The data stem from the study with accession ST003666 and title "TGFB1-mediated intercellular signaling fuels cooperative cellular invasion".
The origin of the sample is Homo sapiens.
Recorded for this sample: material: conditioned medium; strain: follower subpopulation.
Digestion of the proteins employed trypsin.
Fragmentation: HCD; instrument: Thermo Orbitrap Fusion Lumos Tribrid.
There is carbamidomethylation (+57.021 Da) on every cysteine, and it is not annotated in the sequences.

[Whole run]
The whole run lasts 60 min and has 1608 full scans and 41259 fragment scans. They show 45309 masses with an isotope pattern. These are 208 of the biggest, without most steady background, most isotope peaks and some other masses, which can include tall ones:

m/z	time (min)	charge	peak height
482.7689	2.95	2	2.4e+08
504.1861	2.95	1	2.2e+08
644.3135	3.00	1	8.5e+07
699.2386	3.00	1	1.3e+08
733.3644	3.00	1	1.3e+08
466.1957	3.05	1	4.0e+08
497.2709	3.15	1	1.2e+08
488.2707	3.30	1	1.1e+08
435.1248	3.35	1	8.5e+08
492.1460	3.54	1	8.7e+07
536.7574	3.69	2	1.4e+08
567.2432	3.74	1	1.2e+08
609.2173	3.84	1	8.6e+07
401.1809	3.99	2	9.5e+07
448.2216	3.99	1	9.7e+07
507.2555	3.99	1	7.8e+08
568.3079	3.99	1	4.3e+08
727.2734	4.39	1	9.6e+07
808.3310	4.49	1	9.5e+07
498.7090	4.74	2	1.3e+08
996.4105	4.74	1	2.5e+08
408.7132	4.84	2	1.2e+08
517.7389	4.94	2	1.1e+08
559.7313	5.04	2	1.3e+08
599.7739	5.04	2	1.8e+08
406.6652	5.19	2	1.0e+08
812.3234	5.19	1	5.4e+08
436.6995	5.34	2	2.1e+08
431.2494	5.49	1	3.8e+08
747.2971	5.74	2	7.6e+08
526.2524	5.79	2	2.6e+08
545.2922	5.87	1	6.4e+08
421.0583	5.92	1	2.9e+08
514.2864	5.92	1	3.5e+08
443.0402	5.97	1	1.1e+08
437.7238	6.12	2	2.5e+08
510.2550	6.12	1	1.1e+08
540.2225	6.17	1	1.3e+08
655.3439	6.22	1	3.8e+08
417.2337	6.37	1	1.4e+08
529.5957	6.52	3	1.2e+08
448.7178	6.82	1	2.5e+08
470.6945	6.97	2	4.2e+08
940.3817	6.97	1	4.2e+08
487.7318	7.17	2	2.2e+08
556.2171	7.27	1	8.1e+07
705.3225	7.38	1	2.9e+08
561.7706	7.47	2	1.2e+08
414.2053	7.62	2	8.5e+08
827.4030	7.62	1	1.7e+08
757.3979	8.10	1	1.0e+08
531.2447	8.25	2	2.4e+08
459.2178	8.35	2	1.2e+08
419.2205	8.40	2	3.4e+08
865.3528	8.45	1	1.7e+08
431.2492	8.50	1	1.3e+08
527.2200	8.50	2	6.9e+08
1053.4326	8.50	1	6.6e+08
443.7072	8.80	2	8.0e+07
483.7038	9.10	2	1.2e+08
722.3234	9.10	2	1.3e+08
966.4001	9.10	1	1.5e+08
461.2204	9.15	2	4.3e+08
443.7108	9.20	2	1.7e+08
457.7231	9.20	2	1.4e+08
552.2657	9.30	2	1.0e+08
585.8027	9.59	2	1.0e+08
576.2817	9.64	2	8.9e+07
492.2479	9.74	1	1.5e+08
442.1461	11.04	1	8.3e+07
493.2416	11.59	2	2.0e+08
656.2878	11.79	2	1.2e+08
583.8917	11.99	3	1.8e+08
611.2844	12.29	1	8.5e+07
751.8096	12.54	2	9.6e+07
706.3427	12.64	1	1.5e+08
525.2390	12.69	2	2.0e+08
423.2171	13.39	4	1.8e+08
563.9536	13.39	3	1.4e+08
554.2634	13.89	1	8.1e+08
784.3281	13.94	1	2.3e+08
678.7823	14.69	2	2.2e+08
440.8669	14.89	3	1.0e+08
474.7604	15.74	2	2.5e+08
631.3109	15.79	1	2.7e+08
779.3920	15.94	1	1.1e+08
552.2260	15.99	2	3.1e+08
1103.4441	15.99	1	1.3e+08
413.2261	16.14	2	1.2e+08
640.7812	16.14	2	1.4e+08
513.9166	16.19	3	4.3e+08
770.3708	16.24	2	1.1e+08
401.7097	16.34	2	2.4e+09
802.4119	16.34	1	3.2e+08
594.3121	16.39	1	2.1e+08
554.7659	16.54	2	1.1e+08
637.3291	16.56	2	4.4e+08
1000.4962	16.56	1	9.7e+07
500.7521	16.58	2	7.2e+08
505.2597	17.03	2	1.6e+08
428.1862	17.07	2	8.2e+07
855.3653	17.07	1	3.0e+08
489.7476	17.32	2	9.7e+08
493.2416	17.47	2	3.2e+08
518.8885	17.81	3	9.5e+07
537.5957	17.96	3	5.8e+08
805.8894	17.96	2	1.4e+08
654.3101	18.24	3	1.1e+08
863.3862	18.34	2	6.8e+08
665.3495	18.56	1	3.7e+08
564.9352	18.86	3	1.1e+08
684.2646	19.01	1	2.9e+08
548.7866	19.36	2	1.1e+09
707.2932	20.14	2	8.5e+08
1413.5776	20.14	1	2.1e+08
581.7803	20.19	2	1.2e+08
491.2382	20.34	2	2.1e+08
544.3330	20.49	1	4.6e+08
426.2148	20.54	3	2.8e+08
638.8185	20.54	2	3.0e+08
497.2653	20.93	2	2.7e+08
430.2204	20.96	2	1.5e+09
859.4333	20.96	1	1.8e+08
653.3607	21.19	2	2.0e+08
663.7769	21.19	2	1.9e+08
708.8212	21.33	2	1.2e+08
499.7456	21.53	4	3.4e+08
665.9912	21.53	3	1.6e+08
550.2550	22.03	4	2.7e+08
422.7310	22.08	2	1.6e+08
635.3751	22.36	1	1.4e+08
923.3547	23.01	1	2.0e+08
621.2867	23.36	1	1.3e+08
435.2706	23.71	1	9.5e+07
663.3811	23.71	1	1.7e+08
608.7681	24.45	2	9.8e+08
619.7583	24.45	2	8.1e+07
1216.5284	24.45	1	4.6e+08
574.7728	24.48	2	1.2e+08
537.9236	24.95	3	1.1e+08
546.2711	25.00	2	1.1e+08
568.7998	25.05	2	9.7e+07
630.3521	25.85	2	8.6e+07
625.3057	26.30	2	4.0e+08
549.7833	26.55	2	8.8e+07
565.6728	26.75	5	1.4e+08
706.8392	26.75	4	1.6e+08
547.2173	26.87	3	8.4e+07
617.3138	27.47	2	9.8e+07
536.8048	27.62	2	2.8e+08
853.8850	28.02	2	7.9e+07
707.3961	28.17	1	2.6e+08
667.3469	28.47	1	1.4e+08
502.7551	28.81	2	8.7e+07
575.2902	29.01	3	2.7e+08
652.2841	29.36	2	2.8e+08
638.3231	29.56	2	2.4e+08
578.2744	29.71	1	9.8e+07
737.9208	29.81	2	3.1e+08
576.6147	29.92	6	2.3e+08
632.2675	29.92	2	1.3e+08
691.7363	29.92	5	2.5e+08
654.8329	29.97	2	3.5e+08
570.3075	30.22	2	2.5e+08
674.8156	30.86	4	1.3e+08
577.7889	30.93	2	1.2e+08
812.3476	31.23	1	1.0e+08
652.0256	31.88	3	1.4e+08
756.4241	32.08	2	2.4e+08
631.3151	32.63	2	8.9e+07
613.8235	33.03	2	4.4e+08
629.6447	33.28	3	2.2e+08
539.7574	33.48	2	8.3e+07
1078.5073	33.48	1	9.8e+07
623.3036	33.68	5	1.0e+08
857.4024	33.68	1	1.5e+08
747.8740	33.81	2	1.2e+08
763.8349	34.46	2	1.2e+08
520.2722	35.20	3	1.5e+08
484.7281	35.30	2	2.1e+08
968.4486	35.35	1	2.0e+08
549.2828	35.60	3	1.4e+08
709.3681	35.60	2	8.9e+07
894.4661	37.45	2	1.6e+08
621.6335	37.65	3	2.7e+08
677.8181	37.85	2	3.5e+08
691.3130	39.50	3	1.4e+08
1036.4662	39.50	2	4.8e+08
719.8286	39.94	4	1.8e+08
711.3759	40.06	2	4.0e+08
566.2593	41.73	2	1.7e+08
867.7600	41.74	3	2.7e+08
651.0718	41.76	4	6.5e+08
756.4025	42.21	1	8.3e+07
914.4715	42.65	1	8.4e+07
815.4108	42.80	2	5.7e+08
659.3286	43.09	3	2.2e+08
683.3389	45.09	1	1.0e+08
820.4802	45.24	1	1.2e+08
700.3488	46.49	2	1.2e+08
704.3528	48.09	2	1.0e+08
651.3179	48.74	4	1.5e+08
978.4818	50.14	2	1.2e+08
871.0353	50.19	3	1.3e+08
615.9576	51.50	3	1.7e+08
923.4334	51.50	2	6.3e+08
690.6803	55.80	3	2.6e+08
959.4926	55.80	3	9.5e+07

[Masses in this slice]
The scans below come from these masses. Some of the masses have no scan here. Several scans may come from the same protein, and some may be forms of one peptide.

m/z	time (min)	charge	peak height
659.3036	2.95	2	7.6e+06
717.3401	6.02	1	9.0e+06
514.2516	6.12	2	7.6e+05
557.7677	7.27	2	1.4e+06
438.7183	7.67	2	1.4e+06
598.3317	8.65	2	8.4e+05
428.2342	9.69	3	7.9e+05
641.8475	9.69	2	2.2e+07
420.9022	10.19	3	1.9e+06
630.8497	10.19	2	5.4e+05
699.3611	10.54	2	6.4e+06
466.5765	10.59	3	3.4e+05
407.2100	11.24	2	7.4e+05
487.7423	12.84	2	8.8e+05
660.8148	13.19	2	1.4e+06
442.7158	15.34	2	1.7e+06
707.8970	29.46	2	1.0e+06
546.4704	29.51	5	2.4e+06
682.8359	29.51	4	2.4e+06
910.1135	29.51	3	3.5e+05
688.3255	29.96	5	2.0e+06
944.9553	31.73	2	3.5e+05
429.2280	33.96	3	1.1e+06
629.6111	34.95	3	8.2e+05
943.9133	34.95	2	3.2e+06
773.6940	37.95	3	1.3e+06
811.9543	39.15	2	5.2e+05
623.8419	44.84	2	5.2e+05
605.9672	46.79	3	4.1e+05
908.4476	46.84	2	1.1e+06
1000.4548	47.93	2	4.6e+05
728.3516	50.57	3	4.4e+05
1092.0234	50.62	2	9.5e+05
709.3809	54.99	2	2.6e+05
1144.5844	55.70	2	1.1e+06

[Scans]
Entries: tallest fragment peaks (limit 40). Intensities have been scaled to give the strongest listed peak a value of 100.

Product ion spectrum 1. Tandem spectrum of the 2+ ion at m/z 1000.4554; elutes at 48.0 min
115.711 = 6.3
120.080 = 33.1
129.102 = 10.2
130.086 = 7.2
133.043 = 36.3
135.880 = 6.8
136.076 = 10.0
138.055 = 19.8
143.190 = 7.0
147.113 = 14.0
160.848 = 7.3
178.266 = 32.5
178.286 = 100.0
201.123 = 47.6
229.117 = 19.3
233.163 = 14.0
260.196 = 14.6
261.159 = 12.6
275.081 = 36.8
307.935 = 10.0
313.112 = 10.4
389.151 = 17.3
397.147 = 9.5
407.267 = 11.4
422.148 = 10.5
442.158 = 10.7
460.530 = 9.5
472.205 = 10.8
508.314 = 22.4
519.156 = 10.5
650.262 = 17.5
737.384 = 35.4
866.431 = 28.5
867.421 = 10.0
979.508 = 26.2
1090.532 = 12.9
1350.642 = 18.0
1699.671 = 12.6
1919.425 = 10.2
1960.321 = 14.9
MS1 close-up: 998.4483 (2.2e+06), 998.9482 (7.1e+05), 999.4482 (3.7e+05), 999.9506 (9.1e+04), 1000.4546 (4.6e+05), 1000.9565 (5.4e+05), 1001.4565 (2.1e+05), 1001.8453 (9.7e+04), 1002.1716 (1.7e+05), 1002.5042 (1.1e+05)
Suggested sequence: DLCNFNEQLENDTFLK
Confidence: confident
From: Isoform 2 of CD59 glycoprotein (CD59, P13987-2)
Explained peaks: y1 147.113, y2 260.196, y3 407.267, y4 508.314, y6 737.384, y7 866.431, y8 979.508, y11 1350.642, b2 229.117, b3 389.151, b5 650.262, y1-H2O 129.102, y1-NH3 130.086, y9-NH3 1090.532, a2 201.123, internal FL 261.159, internal CN 275.081, internal CNF 422.148, internal LEND 472.205, Imm-F 120.080, Imm-C(cam) 133.043

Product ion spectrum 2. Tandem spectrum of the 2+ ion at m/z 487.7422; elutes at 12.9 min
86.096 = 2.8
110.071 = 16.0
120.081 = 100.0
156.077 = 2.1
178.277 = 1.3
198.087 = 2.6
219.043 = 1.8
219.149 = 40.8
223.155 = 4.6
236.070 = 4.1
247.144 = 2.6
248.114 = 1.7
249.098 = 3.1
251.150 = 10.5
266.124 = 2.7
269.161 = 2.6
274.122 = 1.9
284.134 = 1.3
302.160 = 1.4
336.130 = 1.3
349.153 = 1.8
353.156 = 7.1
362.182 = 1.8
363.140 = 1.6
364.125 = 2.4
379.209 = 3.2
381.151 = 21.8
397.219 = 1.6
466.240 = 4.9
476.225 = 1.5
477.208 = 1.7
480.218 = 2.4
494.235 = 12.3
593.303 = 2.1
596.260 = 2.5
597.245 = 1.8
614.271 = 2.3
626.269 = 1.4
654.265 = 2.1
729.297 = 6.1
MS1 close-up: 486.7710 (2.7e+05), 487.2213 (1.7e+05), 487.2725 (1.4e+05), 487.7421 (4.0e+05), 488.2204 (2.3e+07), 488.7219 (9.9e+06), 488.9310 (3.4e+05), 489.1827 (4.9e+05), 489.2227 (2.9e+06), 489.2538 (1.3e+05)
Suggested sequence: no reliable match

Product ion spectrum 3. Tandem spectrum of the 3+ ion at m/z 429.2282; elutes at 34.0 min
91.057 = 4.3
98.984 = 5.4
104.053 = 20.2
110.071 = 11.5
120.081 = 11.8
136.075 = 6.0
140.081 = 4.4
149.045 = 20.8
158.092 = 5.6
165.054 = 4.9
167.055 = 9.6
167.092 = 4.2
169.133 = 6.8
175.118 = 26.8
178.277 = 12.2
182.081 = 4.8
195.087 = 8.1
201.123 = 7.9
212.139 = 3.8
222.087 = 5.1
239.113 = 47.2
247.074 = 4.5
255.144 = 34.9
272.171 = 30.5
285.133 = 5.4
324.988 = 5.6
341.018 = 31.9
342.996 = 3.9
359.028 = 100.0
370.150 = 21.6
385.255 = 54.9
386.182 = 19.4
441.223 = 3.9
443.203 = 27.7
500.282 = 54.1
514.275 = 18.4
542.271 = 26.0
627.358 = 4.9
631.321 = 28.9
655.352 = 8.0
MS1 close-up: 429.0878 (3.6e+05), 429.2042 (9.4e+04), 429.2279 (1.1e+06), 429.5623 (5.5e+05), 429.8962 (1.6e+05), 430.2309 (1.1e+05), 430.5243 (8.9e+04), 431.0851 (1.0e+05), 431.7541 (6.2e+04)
Suggested sequence: THFGVLMDLPR
Confidence: confident
From: Adhesion G-protein coupled receptor G6 (ADGRG6, Q86SQ4)
Explained peaks: y1 175.118, y2 272.171, y3 385.255, y4 500.282, y5 631.321, b2 239.113, b3 386.182, b4 443.203, b5 542.271, b6 655.352, y1-NH3 158.092, y2-NH3 255.144, a5 514.275, a6 627.358, internal MD 247.074, internal HF 285.133, internal HFGV 441.223, Imm-M 104.053, Imm-H 110.071, Imm-F 120.081

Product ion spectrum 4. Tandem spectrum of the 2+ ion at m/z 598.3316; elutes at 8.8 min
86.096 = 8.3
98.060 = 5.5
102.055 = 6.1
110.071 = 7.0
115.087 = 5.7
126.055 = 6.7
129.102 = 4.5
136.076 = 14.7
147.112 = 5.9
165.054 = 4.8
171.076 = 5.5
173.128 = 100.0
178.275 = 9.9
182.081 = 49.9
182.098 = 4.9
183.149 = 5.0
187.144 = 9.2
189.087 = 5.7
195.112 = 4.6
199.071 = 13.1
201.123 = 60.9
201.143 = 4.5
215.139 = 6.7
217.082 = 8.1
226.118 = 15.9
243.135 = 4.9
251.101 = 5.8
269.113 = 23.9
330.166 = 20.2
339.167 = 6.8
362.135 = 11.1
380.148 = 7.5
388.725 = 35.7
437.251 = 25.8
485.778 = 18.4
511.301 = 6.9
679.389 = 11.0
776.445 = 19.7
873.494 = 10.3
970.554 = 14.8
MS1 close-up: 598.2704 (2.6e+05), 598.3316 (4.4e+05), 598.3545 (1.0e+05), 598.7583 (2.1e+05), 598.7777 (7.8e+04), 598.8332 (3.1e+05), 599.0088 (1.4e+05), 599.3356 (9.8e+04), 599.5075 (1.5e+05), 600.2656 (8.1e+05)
Suggested sequence: PQPPPPAPAPAR
Confidence: probable
From: Neurosecretory protein VGF (VGF, O15240)
Explained peaks: y5 511.301, y7 679.389, y8 776.445, y8^2 388.725, y9 873.494, y9^2 437.251, y10 970.554, y10^2 485.778, b2 226.118

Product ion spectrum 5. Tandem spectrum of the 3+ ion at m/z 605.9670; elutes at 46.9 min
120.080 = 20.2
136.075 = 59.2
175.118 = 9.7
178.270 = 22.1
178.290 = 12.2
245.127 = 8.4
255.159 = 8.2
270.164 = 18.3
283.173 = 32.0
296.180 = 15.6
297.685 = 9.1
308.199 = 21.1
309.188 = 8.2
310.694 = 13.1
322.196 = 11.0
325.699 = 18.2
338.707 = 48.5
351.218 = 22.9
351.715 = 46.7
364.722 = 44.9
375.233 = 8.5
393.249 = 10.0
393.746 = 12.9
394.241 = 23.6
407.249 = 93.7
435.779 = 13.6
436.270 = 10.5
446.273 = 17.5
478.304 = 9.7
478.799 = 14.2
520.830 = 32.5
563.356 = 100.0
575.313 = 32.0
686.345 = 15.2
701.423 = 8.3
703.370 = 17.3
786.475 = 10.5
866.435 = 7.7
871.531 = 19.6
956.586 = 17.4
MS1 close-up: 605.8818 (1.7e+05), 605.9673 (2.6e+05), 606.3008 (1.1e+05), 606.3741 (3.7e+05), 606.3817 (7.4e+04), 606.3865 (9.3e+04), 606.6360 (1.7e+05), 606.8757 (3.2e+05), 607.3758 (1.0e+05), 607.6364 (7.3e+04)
Suggested sequence: FPLSFASAEYQEALSR
Confidence: probable
From: N-acetylgalactosamine-6-sulfatase (GALNS, P34059)
Explained peaks: y1 175.118, y3 375.233, y4 446.273, y5 575.313, y6 703.370, y7 866.435, b2 245.127, y6-NH3 686.345, Imm-F 120.080, Imm-Y 136.075

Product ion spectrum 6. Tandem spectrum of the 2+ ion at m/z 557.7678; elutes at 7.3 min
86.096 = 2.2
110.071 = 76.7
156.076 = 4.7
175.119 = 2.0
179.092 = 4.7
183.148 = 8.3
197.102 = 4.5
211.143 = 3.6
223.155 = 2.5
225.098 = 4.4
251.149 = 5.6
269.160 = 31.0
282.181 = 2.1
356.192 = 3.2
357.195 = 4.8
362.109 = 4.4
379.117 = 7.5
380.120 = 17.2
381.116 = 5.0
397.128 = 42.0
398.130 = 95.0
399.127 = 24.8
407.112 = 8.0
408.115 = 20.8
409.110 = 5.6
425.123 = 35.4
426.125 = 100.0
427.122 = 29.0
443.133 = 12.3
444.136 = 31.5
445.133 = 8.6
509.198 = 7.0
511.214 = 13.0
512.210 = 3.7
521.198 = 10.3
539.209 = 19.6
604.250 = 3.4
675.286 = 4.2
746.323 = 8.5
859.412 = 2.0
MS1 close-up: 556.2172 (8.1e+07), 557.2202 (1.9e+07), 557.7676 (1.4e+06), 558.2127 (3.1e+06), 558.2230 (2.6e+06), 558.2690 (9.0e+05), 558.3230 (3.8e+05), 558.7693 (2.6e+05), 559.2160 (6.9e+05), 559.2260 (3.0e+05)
Suggested sequence: SAPLAAGCPDR
Confidence: probable
From: Serine protease HTRA1 (HTRA1, Q92743)
Explained peaks: y1 175.119, y5 604.250, y6 675.286, y7 746.323, y8 859.412, Imm-L/I 86.096

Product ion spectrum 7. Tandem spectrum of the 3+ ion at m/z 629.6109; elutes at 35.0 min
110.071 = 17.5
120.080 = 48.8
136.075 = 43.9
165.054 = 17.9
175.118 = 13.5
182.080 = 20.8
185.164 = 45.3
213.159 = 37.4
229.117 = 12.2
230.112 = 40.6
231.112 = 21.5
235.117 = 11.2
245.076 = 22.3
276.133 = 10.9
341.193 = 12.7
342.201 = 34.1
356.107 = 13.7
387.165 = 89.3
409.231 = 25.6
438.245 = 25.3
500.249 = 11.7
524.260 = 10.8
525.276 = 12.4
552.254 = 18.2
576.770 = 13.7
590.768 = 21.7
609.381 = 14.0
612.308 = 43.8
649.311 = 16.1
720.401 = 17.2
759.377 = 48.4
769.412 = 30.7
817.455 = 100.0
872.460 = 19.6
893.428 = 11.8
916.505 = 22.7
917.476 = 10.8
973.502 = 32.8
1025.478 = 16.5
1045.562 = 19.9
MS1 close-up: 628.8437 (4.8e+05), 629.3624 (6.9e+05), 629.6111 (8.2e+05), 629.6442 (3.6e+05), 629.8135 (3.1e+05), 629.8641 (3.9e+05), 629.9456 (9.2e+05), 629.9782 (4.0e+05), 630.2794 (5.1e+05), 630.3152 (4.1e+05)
Suggested sequence: EEDEVYPPGPYHPFPN
Confidence: possible
From: Neurosecretory protein VGF (VGF, O15240), if the peptide is right
Explained peaks: y2 230.112, y9 1025.478, b3-H2O 356.107, Imm-H 110.071, Imm-F 120.080, Imm-Y 136.075

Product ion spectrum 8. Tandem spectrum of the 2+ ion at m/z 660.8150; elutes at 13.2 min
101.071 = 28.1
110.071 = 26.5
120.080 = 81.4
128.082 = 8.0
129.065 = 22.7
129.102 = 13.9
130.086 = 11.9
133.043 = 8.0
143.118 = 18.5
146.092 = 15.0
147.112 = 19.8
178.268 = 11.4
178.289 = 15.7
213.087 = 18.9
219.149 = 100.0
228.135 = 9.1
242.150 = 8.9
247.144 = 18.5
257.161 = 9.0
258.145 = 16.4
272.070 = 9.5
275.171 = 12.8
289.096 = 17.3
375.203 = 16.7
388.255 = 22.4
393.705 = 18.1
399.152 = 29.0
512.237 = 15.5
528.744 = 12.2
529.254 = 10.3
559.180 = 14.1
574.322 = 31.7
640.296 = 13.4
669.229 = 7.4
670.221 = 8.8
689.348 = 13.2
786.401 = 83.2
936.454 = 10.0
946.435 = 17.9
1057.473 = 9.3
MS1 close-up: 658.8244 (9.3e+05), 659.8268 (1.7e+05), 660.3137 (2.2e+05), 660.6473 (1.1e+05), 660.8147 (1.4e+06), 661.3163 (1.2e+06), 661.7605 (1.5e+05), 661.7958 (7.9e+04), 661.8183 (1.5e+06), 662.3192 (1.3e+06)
Suggested sequence: FVQCPDGELQK
Confidence: confident
From: RuvB-like 2 (RUVBL2, Q9Y230)
Explained peaks: y1 147.112, y2 275.171, y3 388.255, y5 574.322, y6 689.348, y7 786.401, y7^2 393.705, y8 946.435, b2 247.144, b3 375.203, y1-H2O 129.102, y1-NH3 130.086, y2-H2O 257.161, y2-NH3 258.145, y9-NH3 1057.473, y9-H2O^2 528.744, a2 219.149, internal PD 213.087, internal VQ 228.135, internal LQ 242.150, internal QC 289.096, internal PDGE 399.152, internal PDGEL 512.237, internal PDGELQ 640.296, Imm-Q 101.071, Imm-F 120.080, Imm-C(cam) 133.043

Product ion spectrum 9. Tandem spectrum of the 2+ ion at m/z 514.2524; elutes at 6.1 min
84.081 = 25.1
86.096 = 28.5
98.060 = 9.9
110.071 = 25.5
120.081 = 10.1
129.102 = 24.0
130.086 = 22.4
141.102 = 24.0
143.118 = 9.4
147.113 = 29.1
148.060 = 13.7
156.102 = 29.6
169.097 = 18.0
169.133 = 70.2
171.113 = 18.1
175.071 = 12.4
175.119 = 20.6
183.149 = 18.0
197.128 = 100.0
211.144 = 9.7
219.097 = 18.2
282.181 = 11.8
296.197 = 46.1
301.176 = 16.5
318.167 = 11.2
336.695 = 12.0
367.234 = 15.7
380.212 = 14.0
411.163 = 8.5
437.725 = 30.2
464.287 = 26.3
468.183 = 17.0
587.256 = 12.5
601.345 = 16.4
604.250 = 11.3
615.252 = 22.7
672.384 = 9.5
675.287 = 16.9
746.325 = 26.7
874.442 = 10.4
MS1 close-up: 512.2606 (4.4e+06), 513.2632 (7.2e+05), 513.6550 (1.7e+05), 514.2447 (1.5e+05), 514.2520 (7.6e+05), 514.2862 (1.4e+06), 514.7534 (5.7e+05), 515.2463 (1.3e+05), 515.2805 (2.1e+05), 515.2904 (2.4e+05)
Compared with scan 6, the neutral mass is about 87.03 Da lighter. Shared peaks include that scan's y1, y5, y6 and y7.
Suggested sequence: APLAAGCPDR
Confidence: confident
From: Serine protease HTRA1 (HTRA1, Q92743)
Explained peaks: y1 175.119, y5 604.250, y6 675.287, y7 746.325, b2 169.097, b3 282.181, a2 141.102, Imm-L/I 86.096

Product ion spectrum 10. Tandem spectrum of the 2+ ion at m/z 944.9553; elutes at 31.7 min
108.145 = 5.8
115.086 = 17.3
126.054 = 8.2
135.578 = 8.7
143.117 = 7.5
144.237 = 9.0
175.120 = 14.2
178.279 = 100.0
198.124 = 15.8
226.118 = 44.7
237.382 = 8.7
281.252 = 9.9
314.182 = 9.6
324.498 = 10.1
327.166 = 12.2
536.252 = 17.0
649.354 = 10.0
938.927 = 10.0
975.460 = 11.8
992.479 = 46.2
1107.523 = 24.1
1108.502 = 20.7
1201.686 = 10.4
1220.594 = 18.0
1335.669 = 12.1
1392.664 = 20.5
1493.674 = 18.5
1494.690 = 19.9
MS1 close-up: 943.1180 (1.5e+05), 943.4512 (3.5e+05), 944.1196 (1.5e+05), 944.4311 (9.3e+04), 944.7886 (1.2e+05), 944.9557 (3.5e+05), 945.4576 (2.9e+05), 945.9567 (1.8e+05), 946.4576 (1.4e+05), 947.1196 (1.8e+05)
Suggested sequence: GLPQTGDLDQNTIETMR
Confidence: probable
From: 72 kDa type IV collagenase (MMP2, P08253)
Explained peaks: y1 175.120, y4 536.252, y8 992.479, y9 1107.523, y10 1220.594, y12 1392.664, y13 1493.674, y8-NH3 975.460, b13-H2O 1335.669, a2 143.117, internal PQT 327.166, y13 isotope 1494.690

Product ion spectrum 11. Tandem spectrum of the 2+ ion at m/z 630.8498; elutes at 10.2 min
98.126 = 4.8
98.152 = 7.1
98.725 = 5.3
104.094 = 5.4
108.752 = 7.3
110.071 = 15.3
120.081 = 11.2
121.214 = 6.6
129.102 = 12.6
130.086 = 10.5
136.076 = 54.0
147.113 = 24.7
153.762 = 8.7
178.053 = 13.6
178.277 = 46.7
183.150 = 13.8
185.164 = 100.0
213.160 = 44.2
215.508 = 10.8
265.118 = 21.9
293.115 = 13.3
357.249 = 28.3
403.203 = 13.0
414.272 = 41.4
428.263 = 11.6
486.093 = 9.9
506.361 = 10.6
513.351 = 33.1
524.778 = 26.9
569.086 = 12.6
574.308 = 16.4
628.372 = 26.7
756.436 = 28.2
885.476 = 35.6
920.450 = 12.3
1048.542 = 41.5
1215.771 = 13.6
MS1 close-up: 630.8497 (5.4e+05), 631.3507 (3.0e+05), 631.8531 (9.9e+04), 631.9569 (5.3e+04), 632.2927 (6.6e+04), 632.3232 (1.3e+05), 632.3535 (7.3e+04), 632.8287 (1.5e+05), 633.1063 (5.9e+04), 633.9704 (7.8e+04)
Suggested sequence: LVYEQDRPLK
Confidence: confident
From: Phosphatidylethanolamine-binding protein 1 (PEBP1, P30086)
Explained peaks: y1 147.113, y3 357.249, y4 513.351, y5 628.372, y6 756.436, y7 885.476, y8 1048.542, y8^2 524.778, y9^2 574.308, b2 213.160, y1-H2O 129.102, y1-NH3 130.086, a2 185.164, internal YE-CO 265.118, internal YE 293.115, Imm-Y 136.076

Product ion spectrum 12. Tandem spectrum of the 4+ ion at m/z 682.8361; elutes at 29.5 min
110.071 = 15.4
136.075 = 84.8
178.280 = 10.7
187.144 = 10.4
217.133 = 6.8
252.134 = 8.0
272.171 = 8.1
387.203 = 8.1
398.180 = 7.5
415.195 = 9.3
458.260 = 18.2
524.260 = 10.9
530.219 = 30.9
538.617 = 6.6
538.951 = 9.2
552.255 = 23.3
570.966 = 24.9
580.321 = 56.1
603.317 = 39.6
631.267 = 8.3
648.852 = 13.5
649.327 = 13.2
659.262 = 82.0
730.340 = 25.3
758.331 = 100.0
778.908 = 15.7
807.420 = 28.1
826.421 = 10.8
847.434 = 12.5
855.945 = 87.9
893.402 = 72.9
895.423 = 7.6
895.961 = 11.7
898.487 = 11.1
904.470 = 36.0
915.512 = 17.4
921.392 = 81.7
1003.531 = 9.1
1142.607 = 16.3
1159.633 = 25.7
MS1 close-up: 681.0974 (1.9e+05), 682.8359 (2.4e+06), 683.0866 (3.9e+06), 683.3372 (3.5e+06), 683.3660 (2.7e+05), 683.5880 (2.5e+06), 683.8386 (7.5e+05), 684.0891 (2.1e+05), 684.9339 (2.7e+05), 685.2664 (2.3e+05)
Suggested sequence: REEDEVYPPGPYHPFPNYIRPR
Confidence: confident
From: Neurosecretory protein VGF (VGF, O15240)
Explained peaks: y2 272.171, y7 915.512, y7^2 458.260, y9 1159.633, y9^2 580.321, y10^2 648.852, y12^2 778.908, y13^2 807.420, y13^3 538.617, y14^2 855.945, y14^3 570.966, y15^2 904.470, y15^3 603.317, b3 415.195, b4 530.219, b5 659.262, b6 758.331, b7 921.392, y7-NH3 898.487, y9-NH3 1142.607, y14-NH3^2 847.434, y15-NH3^2 895.961, a5 631.267, a6 730.340, a7 893.402, internal PPG 252.134, internal PYH 398.180, internal PGPYH 552.255, Imm-H 110.071, Imm-Y 136.075, y13^3 isotope 538.951

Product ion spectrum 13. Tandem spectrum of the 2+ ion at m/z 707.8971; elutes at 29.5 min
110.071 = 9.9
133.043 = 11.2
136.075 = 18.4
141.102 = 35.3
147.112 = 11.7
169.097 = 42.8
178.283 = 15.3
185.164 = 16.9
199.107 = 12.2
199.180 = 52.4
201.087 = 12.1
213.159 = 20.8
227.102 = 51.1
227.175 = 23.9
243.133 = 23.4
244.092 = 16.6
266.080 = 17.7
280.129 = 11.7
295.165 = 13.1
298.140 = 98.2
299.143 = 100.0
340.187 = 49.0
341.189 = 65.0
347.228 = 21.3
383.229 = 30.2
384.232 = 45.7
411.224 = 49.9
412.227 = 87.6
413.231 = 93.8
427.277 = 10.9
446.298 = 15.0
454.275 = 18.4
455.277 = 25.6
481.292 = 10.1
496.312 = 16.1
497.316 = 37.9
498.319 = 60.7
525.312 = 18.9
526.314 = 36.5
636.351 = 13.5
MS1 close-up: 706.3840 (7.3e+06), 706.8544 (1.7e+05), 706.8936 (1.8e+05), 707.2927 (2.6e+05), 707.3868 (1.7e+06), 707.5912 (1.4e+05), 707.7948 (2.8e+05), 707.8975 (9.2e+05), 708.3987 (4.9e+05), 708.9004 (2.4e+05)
Suggested sequence: LLGSNQNEIVSLK
Confidence: likely
From: Adhesion G-protein coupled receptor G6 (ADGRG6, Q86SQ4), if the peptide is right
Explained peaks: y1 147.112, y3 347.228, y4 446.298, b2 227.175, a2 199.180

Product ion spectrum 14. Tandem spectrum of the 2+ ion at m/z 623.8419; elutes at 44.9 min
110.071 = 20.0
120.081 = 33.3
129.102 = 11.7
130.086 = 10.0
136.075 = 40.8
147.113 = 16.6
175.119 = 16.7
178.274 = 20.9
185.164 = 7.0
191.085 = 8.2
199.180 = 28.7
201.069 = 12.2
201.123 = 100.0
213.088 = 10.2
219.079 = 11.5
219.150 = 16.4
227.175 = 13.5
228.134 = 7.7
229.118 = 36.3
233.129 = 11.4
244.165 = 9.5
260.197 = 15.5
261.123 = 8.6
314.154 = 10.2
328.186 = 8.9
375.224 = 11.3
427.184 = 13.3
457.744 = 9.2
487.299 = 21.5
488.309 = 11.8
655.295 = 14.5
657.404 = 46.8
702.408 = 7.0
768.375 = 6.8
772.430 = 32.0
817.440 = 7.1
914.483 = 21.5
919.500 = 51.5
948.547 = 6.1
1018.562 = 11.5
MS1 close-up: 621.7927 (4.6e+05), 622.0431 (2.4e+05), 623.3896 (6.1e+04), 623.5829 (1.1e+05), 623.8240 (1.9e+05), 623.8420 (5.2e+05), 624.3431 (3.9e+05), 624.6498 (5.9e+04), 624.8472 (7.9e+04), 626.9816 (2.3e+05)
Suggested sequence: DIVFDGIAQIR
Confidence: confident
From: 72 kDa type IV collagenase (MMP2, P08253)
Explained peaks: y1 175.119, y4 487.299, y6 657.404, y7 772.430, y8 919.500, y9 1018.562, b2 229.118, b3 328.186, a2 201.123, Imm-F 120.081

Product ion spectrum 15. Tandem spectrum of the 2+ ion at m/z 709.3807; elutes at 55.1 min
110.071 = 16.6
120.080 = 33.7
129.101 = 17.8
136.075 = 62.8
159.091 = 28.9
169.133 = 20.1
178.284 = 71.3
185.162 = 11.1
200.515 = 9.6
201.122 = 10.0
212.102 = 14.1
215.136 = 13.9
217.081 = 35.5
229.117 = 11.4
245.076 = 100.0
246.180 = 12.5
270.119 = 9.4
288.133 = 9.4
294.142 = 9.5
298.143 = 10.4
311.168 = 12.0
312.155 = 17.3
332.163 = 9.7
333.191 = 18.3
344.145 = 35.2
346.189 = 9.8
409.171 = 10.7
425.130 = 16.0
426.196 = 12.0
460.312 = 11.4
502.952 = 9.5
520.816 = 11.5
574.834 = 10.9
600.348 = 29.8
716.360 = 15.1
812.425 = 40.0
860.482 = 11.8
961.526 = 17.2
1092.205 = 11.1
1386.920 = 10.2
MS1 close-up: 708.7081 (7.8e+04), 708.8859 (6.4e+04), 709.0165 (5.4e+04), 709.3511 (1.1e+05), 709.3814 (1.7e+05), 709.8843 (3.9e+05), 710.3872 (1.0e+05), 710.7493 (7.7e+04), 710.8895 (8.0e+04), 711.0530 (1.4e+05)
Suggested sequence: DEVITWVDTIVK
Confidence: confident
From: Integrin beta-5 (ITGB5, P18084)
Explained peaks: y2 246.180, y4 460.312, y7 860.482, y8 961.526, b2 245.076, b3 344.145, y1-H2O 129.101, a2 217.081, Imm-W 159.091

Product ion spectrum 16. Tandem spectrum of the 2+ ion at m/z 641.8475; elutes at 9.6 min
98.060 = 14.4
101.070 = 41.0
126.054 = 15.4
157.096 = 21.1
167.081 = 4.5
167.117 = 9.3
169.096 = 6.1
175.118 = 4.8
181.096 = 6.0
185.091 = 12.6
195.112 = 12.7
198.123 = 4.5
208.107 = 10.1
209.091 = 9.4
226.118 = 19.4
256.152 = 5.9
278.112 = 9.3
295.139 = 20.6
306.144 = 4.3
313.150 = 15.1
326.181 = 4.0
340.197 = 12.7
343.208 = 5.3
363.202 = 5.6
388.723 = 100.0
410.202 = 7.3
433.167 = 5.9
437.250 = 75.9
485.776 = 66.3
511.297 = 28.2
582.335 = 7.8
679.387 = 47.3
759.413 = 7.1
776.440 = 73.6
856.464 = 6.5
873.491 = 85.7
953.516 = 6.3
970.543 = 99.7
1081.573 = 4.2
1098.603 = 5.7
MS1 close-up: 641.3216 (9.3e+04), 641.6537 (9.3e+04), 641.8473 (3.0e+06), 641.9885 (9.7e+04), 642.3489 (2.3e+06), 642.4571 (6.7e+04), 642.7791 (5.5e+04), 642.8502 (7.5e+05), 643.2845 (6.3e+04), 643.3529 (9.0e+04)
Relative to scan 4, this peptide measures about 87.03 Da heavier. The peaks in common include that scan's y5, y7, y8, y8^2, y9, y9^2, y10 and y10^2. Shifted by that mass: that scan's b2 to 313.150 (b3 here).
Suggested sequence: SPQPPPPAPAPAR
Confidence: confident
From: Neurosecretory protein VGF (VGF, O15240)
Explained peaks: y1 175.118, y3 343.208, y5 511.297, y6 582.335, y7 679.387, y7^2 340.197, y8 776.440, y8^2 388.723, y9 873.491, y9^2 437.250, y10 970.543, y10^2 485.776, y11 1098.603, b2 185.091, b3 313.150, b4 410.202, y3-NH3 326.181, y8-NH3 759.413, y9-NH3 856.464, y10-NH3 953.516, y11-NH3 1081.573, b2-H2O 167.081, b3-H2O 295.139, a2 157.096, internal PP-CO 167.117, internal PA 169.096, internal PP 195.112, internal PQ-CO 198.123, internal PQ 226.118, internal PPPA 363.202, Imm-Q 101.070

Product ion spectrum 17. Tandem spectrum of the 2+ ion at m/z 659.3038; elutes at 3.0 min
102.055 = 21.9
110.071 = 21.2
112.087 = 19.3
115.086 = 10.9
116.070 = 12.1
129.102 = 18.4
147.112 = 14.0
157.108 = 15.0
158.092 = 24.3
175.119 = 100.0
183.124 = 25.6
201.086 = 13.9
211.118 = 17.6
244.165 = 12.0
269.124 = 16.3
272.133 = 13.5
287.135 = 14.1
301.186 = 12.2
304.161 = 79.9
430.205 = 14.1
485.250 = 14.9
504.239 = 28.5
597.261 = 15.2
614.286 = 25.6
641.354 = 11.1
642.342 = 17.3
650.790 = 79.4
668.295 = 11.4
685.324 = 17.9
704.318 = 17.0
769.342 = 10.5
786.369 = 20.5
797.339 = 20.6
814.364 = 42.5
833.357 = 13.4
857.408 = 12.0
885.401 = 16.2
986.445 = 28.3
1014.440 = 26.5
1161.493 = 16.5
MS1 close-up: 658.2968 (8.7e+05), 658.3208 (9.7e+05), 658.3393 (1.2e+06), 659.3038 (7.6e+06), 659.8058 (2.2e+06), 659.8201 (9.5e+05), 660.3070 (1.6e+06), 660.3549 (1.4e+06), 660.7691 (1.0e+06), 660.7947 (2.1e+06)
Suggested sequence: RAQEEAEAEER
Confidence: confident
From: Neurosecretory protein VGF (VGF, O15240)
Explained peaks: y1 175.119, y2 304.161, y4 504.239, y6 704.318, y7 833.357, y10 1161.493, b4 485.250, b5 614.286, b6 685.324, b7 814.364, b8 885.401, b9 1014.440, y1-H2O 157.108, y1-NH3 158.092, y2-NH3 287.135, b2-NH3 211.118, b5-NH3 597.261, b6-NH3 668.295, b7-NH3 797.339, a7 786.369, a8 857.408, a9 986.445, p-NH3^2 650.790, internal EA 201.086, Imm-E 102.055, Imm-R-NH3 112.087

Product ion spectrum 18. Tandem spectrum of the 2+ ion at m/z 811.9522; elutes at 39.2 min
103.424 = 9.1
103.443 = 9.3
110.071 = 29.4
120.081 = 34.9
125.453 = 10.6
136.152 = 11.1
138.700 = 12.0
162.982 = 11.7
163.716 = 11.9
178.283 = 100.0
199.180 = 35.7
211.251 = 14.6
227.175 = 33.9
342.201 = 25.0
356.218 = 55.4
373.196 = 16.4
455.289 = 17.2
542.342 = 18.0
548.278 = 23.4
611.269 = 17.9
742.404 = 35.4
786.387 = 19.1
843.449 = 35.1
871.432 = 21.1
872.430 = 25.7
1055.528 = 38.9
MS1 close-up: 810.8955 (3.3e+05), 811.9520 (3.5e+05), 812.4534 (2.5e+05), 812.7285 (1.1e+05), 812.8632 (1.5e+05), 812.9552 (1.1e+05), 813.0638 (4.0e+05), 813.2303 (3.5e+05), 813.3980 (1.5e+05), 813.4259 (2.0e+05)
Suggested sequence: IIEVIPDTPAEAGGLK
Confidence: probable
From: Serine protease HTRA1 (HTRA1, Q92743)
Explained peaks: y8 742.404, y9 843.449, y11 1055.528, b2 227.175, b3 356.218, b4 455.289, a2 199.180, internal IEV 342.201, internal PDTPAE 611.269

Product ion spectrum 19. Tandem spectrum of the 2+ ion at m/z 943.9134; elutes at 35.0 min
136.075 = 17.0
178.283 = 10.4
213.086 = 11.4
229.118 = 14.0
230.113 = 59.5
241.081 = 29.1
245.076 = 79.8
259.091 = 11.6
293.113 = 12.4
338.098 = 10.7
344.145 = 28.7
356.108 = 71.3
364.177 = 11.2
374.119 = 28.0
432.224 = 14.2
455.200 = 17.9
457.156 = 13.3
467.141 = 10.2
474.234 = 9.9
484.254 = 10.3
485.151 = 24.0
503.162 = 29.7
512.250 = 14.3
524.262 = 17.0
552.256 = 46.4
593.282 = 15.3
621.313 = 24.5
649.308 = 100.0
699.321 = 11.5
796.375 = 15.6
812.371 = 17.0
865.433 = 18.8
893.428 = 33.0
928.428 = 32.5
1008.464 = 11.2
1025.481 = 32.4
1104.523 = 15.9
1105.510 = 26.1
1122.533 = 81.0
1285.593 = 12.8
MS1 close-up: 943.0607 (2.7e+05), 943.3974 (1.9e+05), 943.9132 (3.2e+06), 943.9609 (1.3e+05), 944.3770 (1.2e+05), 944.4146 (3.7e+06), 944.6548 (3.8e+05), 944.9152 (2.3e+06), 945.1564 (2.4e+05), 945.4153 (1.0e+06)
Suggested sequence: EEDEVYPPGPYHPFPN
Confidence: confident
From: Neurosecretory protein VGF (VGF, O15240)
Explained peaks: y2 230.113, y4 474.234, y8 928.428, y9 1025.481, y10 1122.533, y11 1285.593, b2 259.091, b3 374.119, b4 503.162, y2-NH3 213.086, y9-NH3 1008.464, y10-NH3 1105.510, b2-H2O 241.081, b3-H2O 356.108, b4-H2O 485.151, internal EV 229.118, internal ED 245.076, internal DEV 344.145, internal GPYH 455.200, internal PPGPY 512.250, internal PGPYH 552.256, internal PPGPYH 649.308, Imm-Y 136.075

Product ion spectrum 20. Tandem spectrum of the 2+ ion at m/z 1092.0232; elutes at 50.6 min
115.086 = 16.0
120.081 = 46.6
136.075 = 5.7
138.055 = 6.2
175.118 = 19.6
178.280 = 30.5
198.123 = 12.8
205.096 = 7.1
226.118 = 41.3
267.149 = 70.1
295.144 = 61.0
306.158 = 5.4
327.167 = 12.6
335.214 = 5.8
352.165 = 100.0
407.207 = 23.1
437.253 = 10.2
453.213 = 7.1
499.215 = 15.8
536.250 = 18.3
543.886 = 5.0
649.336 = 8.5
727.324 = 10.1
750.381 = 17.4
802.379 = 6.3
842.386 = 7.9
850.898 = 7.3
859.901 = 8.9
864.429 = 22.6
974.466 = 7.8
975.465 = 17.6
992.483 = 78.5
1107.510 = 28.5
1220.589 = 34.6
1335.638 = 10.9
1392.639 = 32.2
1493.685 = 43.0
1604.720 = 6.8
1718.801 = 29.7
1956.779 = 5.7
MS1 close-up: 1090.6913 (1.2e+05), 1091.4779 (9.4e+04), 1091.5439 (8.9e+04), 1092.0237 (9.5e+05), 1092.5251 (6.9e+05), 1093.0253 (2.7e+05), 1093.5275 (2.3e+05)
Relative to scan 10, the neutral mass is about 294.14 Da heavier. The peaks in common include scan 10's y1, y4, y8, y9, y10, y12 and y13.
Suggested sequence: FFGLPQTGDLDQNTIETMR
Confidence: confident
From: 72 kDa type IV collagenase (MMP2, P08253)
Explained peaks: y1 175.118, y2 306.158, y3 407.207, y4 536.250, y5 649.336, y6 750.381, y7 864.429, y8 992.483, y9 1107.510, y10 1220.589, y11 1335.638, y12 1392.639, y13 1493.685, y15 1718.801, y15^2 859.901, b2 295.144, b3 352.165, y8-H2O 974.466, y8-NH3 975.465, y14-NH3 1604.720, y14-H2O^2 802.379, y15-H2O^2 850.898, a2 267.149, internal PQ-CO 198.123, internal FG 205.096, internal PQ 226.118, internal PQT 327.167, internal PQTGD 499.215, Imm-F 120.081

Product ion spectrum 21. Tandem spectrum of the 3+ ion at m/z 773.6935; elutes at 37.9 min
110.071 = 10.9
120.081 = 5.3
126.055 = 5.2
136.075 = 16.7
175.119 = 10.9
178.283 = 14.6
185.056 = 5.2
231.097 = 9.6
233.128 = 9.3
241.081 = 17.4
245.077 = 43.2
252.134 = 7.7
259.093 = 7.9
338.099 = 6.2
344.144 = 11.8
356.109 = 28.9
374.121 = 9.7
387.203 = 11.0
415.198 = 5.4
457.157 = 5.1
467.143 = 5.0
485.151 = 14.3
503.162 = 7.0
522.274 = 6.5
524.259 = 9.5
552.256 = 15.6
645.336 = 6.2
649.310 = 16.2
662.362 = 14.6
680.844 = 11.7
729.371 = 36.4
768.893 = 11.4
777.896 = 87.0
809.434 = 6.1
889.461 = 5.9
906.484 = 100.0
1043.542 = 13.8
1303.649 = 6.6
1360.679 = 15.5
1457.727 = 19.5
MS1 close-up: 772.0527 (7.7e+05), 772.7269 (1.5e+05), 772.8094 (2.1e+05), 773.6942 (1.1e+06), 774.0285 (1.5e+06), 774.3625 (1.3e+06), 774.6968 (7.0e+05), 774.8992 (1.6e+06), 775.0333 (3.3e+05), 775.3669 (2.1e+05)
Relative to scan 19, this peptide measures about 432.25 Da heavier. The peaks in common include scan 19's b2, b3 and b4. Moved by the same mass: that scan's y2 to 662.362 (y5 here), y4 to 906.484 (y7 here), y8 to 1360.679 (y11 here), y9 to 1457.727 (y12 here).
Suggested sequence: EEDEVYPPGPYHPFPNYIR
Confidence: confident
From: Neurosecretory protein VGF (VGF, O15240)
Explained peaks: y1 175.119, y5 662.362, y6 809.434, y7 906.484, y8 1043.542, y8^2 522.274, y10 1303.649, y11 1360.679, y11^2 680.844, y12 1457.727, y12^2 729.371, y13^2 777.896, b2 259.093, b3 374.121, b4 503.162, y5-NH3 645.336, y7-NH3 889.461, b2-H2O 241.081, b3-H2O 356.109, b4-H2O 485.151, a2 231.097, internal ED 245.077, internal PPG 252.134, internal DEV 344.144, internal YPPG 415.198, internal PGPYH 552.256, internal PPGPYH 649.310, Imm-H 110.071, Imm-F 120.081, Imm-Y 136.075

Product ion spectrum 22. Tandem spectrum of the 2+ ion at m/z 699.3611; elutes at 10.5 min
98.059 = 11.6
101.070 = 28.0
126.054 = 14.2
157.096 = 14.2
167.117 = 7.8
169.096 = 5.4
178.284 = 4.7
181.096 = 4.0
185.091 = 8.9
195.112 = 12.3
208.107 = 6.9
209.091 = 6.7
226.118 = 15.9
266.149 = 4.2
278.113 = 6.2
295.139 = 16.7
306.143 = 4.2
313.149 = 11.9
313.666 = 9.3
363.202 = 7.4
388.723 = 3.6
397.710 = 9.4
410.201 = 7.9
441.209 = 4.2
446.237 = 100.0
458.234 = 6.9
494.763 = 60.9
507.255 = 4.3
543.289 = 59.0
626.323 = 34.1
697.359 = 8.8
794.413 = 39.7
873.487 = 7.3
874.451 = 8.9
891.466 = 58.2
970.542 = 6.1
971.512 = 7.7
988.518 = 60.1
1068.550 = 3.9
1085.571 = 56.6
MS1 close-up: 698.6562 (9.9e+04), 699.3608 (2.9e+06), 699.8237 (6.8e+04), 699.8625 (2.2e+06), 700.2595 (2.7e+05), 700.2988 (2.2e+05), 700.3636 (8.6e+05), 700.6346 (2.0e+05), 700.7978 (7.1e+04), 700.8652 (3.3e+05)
Against scan 16, this peptide measures about 115.03 Da heavier. Recurring here: that scan's b2, b3 and b4. Shifted by that mass, divided by the ion's charge: scan 16's y3 to 458.234 (y4 here), y5 to 626.323 (y6 here), y6 to 697.359 (y7 here), y7 to 794.413 (y8 here), y7^2 to 397.710 (y8^2 here).
Suggested sequence: SPQPPPPAPAPARD
Confidence: confident
From: Neurosecretory protein VGF (VGF, O15240)
Explained peaks: y4 458.234, y6 626.323, y7 697.359, y8 794.413, y8^2 397.710, y9 891.466, y9^2 446.237, y10 988.518, y10^2 494.763, y11 1085.571, y11^2 543.289, b2 185.091, b3 313.149, b4 410.201, b5 507.255, y4-NH3 441.209, y11-NH3 1068.550, b3-H2O 295.139, a2 157.096, internal PP-CO 167.117, internal PA 169.096, internal PP 195.112, internal PQ 226.118, internal PPA 266.149, internal PPPA 363.202, Imm-Q 101.070

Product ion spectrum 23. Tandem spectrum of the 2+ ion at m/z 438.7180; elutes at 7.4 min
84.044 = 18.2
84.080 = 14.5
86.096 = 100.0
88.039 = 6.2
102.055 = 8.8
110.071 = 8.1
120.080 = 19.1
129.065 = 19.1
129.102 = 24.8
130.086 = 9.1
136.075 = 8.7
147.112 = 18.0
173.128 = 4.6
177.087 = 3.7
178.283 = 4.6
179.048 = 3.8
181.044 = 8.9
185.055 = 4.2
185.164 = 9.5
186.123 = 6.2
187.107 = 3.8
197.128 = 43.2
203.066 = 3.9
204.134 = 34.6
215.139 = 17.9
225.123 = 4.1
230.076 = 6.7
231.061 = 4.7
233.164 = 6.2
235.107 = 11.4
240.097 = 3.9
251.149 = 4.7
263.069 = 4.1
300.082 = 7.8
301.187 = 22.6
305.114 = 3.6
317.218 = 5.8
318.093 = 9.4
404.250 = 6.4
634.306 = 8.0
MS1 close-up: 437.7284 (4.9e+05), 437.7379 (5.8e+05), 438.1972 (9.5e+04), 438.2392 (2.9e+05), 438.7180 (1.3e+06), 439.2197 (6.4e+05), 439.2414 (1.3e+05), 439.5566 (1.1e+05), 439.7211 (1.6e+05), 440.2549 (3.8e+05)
Suggested sequence: EIDDSIGK
Confidence: confident
From: N-acetylgalactosamine-6-sulfatase (GALNS, P34059)
Explained peaks: y1 147.112, y2 204.134, y3 317.218, y4 404.250, y6 634.306, y1-H2O 129.102, y1-NH3 130.086, y2-H2O 186.123, y2-NH3 187.107, b2-H2O 225.123, a1 102.055, a2 215.139, internal DS-H2O 185.055, internal DS 203.066, internal DD 231.061, internal DDS-H2O 300.082, internal DDS 318.093, Imm-E-H2O 84.044, Imm-K-NH3 84.080, Imm-L/I 86.096, Imm-D 88.039

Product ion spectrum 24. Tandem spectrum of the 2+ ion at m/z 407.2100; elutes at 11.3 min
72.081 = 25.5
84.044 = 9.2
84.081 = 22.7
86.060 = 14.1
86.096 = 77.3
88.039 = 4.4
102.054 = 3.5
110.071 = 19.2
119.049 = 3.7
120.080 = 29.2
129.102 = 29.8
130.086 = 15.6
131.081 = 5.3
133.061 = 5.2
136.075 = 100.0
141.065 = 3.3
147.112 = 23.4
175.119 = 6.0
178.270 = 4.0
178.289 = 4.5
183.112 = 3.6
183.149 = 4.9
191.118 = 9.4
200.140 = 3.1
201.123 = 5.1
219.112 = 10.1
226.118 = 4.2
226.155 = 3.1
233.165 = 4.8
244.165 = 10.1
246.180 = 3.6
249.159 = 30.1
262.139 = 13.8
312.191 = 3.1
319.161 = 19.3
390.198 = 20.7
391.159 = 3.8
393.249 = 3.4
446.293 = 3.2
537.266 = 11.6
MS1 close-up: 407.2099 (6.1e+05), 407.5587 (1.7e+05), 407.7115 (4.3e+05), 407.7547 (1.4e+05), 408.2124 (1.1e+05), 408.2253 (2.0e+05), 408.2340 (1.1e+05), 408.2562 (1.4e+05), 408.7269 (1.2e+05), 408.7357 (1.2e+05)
Suggested sequence: YIFAGDK
Confidence: confident
From: 72 kDa type IV collagenase (MMP2, P08253)
Explained peaks: y1 147.112, y2 262.139, y3 319.161, y4 390.198, y5 537.266, y1-H2O 129.102, y1-NH3 130.086, a2 249.159, internal FA-CO 191.118, internal FA 219.112, internal FAGD 391.159, Imm-K-NH3 84.081, Imm-L/I 86.096, Imm-D 88.039, Imm-F 120.080, Imm-Y 136.075

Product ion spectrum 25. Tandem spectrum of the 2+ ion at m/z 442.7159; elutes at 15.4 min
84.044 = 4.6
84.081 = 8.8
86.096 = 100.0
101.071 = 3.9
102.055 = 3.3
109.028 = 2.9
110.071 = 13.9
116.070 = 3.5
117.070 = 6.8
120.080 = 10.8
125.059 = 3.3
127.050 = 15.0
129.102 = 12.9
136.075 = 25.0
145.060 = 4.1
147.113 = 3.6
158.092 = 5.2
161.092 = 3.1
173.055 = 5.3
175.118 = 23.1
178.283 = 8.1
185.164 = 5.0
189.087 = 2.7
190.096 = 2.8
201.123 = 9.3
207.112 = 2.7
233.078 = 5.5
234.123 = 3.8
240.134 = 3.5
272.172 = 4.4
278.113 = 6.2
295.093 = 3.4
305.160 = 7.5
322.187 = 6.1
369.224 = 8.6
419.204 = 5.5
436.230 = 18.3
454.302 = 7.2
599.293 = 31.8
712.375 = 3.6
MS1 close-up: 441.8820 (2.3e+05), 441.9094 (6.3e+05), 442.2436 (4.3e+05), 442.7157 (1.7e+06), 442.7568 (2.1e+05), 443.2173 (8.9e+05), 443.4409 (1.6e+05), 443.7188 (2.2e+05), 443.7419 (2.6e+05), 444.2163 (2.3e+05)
Suggested sequence: GDIYNFR
Confidence: confident
From: Adhesion G-protein coupled receptor G6 (ADGRG6, Q86SQ4)
Explained peaks: y1 175.118, y2 322.187, y3 436.230, y4 599.293, y5 712.375, b2 173.055, y1-NH3 158.092, y2-NH3 305.160, y3-NH3 419.204, a2 145.060, internal YN 278.113, Imm-L/I 86.096, Imm-F 120.080, Imm-Y 136.075

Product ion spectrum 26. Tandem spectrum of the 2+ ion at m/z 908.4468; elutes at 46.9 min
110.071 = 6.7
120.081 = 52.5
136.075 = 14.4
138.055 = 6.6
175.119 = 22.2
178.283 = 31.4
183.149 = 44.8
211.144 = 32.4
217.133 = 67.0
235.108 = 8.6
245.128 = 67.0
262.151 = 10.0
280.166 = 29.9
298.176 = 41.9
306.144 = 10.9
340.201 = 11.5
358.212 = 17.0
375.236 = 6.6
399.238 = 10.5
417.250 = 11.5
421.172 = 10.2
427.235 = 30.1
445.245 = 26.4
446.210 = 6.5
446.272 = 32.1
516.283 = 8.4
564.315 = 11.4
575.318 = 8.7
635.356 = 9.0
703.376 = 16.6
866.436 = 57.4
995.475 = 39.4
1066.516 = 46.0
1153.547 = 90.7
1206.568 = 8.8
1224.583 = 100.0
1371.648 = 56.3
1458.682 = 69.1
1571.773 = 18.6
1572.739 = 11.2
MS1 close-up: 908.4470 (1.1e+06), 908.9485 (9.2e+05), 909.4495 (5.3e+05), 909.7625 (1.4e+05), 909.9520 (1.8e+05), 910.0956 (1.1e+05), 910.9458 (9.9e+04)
The same neutral mass as scan 5, in a different charge state and at about the same time. Shared peaks include scan 5's b2, y1, y3, y4, y5, y6 and y7.
Suggested sequence: FPLSFASAEYQEALSR
Confidence: confident
From: N-acetylgalactosamine-6-sulfatase (GALNS, P34059)
Explained peaks: y1 175.119, y2 262.151, y3 375.236, y4 446.272, y5 575.318, y6 703.376, y7 866.436, y8 995.475, y9 1066.516, y10 1153.547, y11 1224.583, y12 1371.648, y13 1458.682, y14 1571.773, b2 245.128, b3 358.212, b4 445.245, y11-H2O 1206.568, b3-H2O 340.201, b4-H2O 427.235, a2 217.133, a4 417.250, internal PL-CO 183.149, internal PL 211.144, internal SF 235.108, internal PLS-H2O 280.166, internal PLS 298.176, internal SFA 306.144, internal EYQ 421.172, internal PLSFA 516.283, Imm-F 120.081, Imm-Y 136.075

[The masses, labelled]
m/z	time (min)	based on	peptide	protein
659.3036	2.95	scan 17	RAQEEAEAEER	VGF
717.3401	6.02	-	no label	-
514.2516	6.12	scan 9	APLAAGCPDR	HTRA1
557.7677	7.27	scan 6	SAPLAAGCPDR	HTRA1
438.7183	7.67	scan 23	EIDDSIGK	GALNS
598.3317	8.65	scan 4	PQPPPPAPAPAR	VGF
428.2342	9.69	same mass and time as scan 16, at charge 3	SPQPPPPAPAPAR	VGF
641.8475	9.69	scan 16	SPQPPPPAPAPAR	VGF
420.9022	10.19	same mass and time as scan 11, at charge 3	LVYEQDRPLK	PEBP1
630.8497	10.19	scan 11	LVYEQDRPLK	PEBP1
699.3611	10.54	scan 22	SPQPPPPAPAPARD	VGF
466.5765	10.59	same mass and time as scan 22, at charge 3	SPQPPPPAPAPARD	VGF
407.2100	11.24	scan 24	YIFAGDK	MMP2
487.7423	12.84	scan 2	no label	-
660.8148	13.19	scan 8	FVQCPDGELQK	RUVBL2
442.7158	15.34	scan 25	GDIYNFR	ADGRG6
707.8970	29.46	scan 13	LLGSNQNEIVSLK (uncertain)	ADGRG6, if the peptide is right
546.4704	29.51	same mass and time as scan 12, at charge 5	REEDEVYPPGPYHPFPNYIRPR	VGF
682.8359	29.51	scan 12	REEDEVYPPGPYHPFPNYIRPR	VGF
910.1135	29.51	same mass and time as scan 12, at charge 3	REEDEVYPPGPYHPFPNYIRPR	VGF
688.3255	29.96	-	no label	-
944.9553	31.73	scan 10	GLPQTGDLDQNTIETMR	MMP2
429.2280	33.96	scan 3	THFGVLMDLPR	ADGRG6
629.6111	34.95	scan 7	EEDEVYPPGPYHPFPN (uncertain)	VGF, if the peptide is right
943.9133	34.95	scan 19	EEDEVYPPGPYHPFPN	VGF
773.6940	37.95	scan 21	EEDEVYPPGPYHPFPNYIR	VGF
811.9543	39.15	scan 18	IIEVIPDTPAEAGGLK	HTRA1
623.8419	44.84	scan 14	DIVFDGIAQIR	MMP2
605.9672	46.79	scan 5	FPLSFASAEYQEALSR	GALNS
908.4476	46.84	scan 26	FPLSFASAEYQEALSR	GALNS
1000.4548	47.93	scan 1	DLCNFNEQLENDTFLK	CD59
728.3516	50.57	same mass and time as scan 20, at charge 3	FFGLPQTGDLDQNTIETMR	MMP2
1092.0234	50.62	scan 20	FFGLPQTGDLDQNTIETMR	MMP2
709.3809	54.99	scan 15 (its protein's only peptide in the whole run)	DEVITWVDTIVK	ITGB5 (rests on one peptide)
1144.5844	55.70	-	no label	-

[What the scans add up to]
- Scans 3 and 25: 2 peptides of Adhesion G-protein coupled receptor G6 (ADGRG6, Q86SQ4). These scans cover residues 305-311 and 841-851 of its 1221 residues. Scan 13 may belong here too.
- Scans 4, 12, 16, 17, 19, 21 and 22: 7 peptides of Neurosecretory protein VGF (VGF, O15240). These scans cover residues 505-518, 532-553 and 585-595 of its 615 residues. Scan 7 may belong here too.
- Scans 5, 23 and 26: 2 peptides of N-acetylgalactosamine-6-sulfatase (GALNS, P34059). These scans cover residues 260-267 and 452-467 of its 522 residues.
- Scans 6, 9 and 18: 3 peptides of Serine protease HTRA1 (HTRA1, Q92743). These scans cover residues 30-40 and 414-429 of its 480 residues.
- Scans 10, 14, 20 and 24: 4 peptides of 72 kDa type IV collagenase (MMP2, P08253). These scans cover residues 80-98, 472-482 and 581-587 of its 660 residues.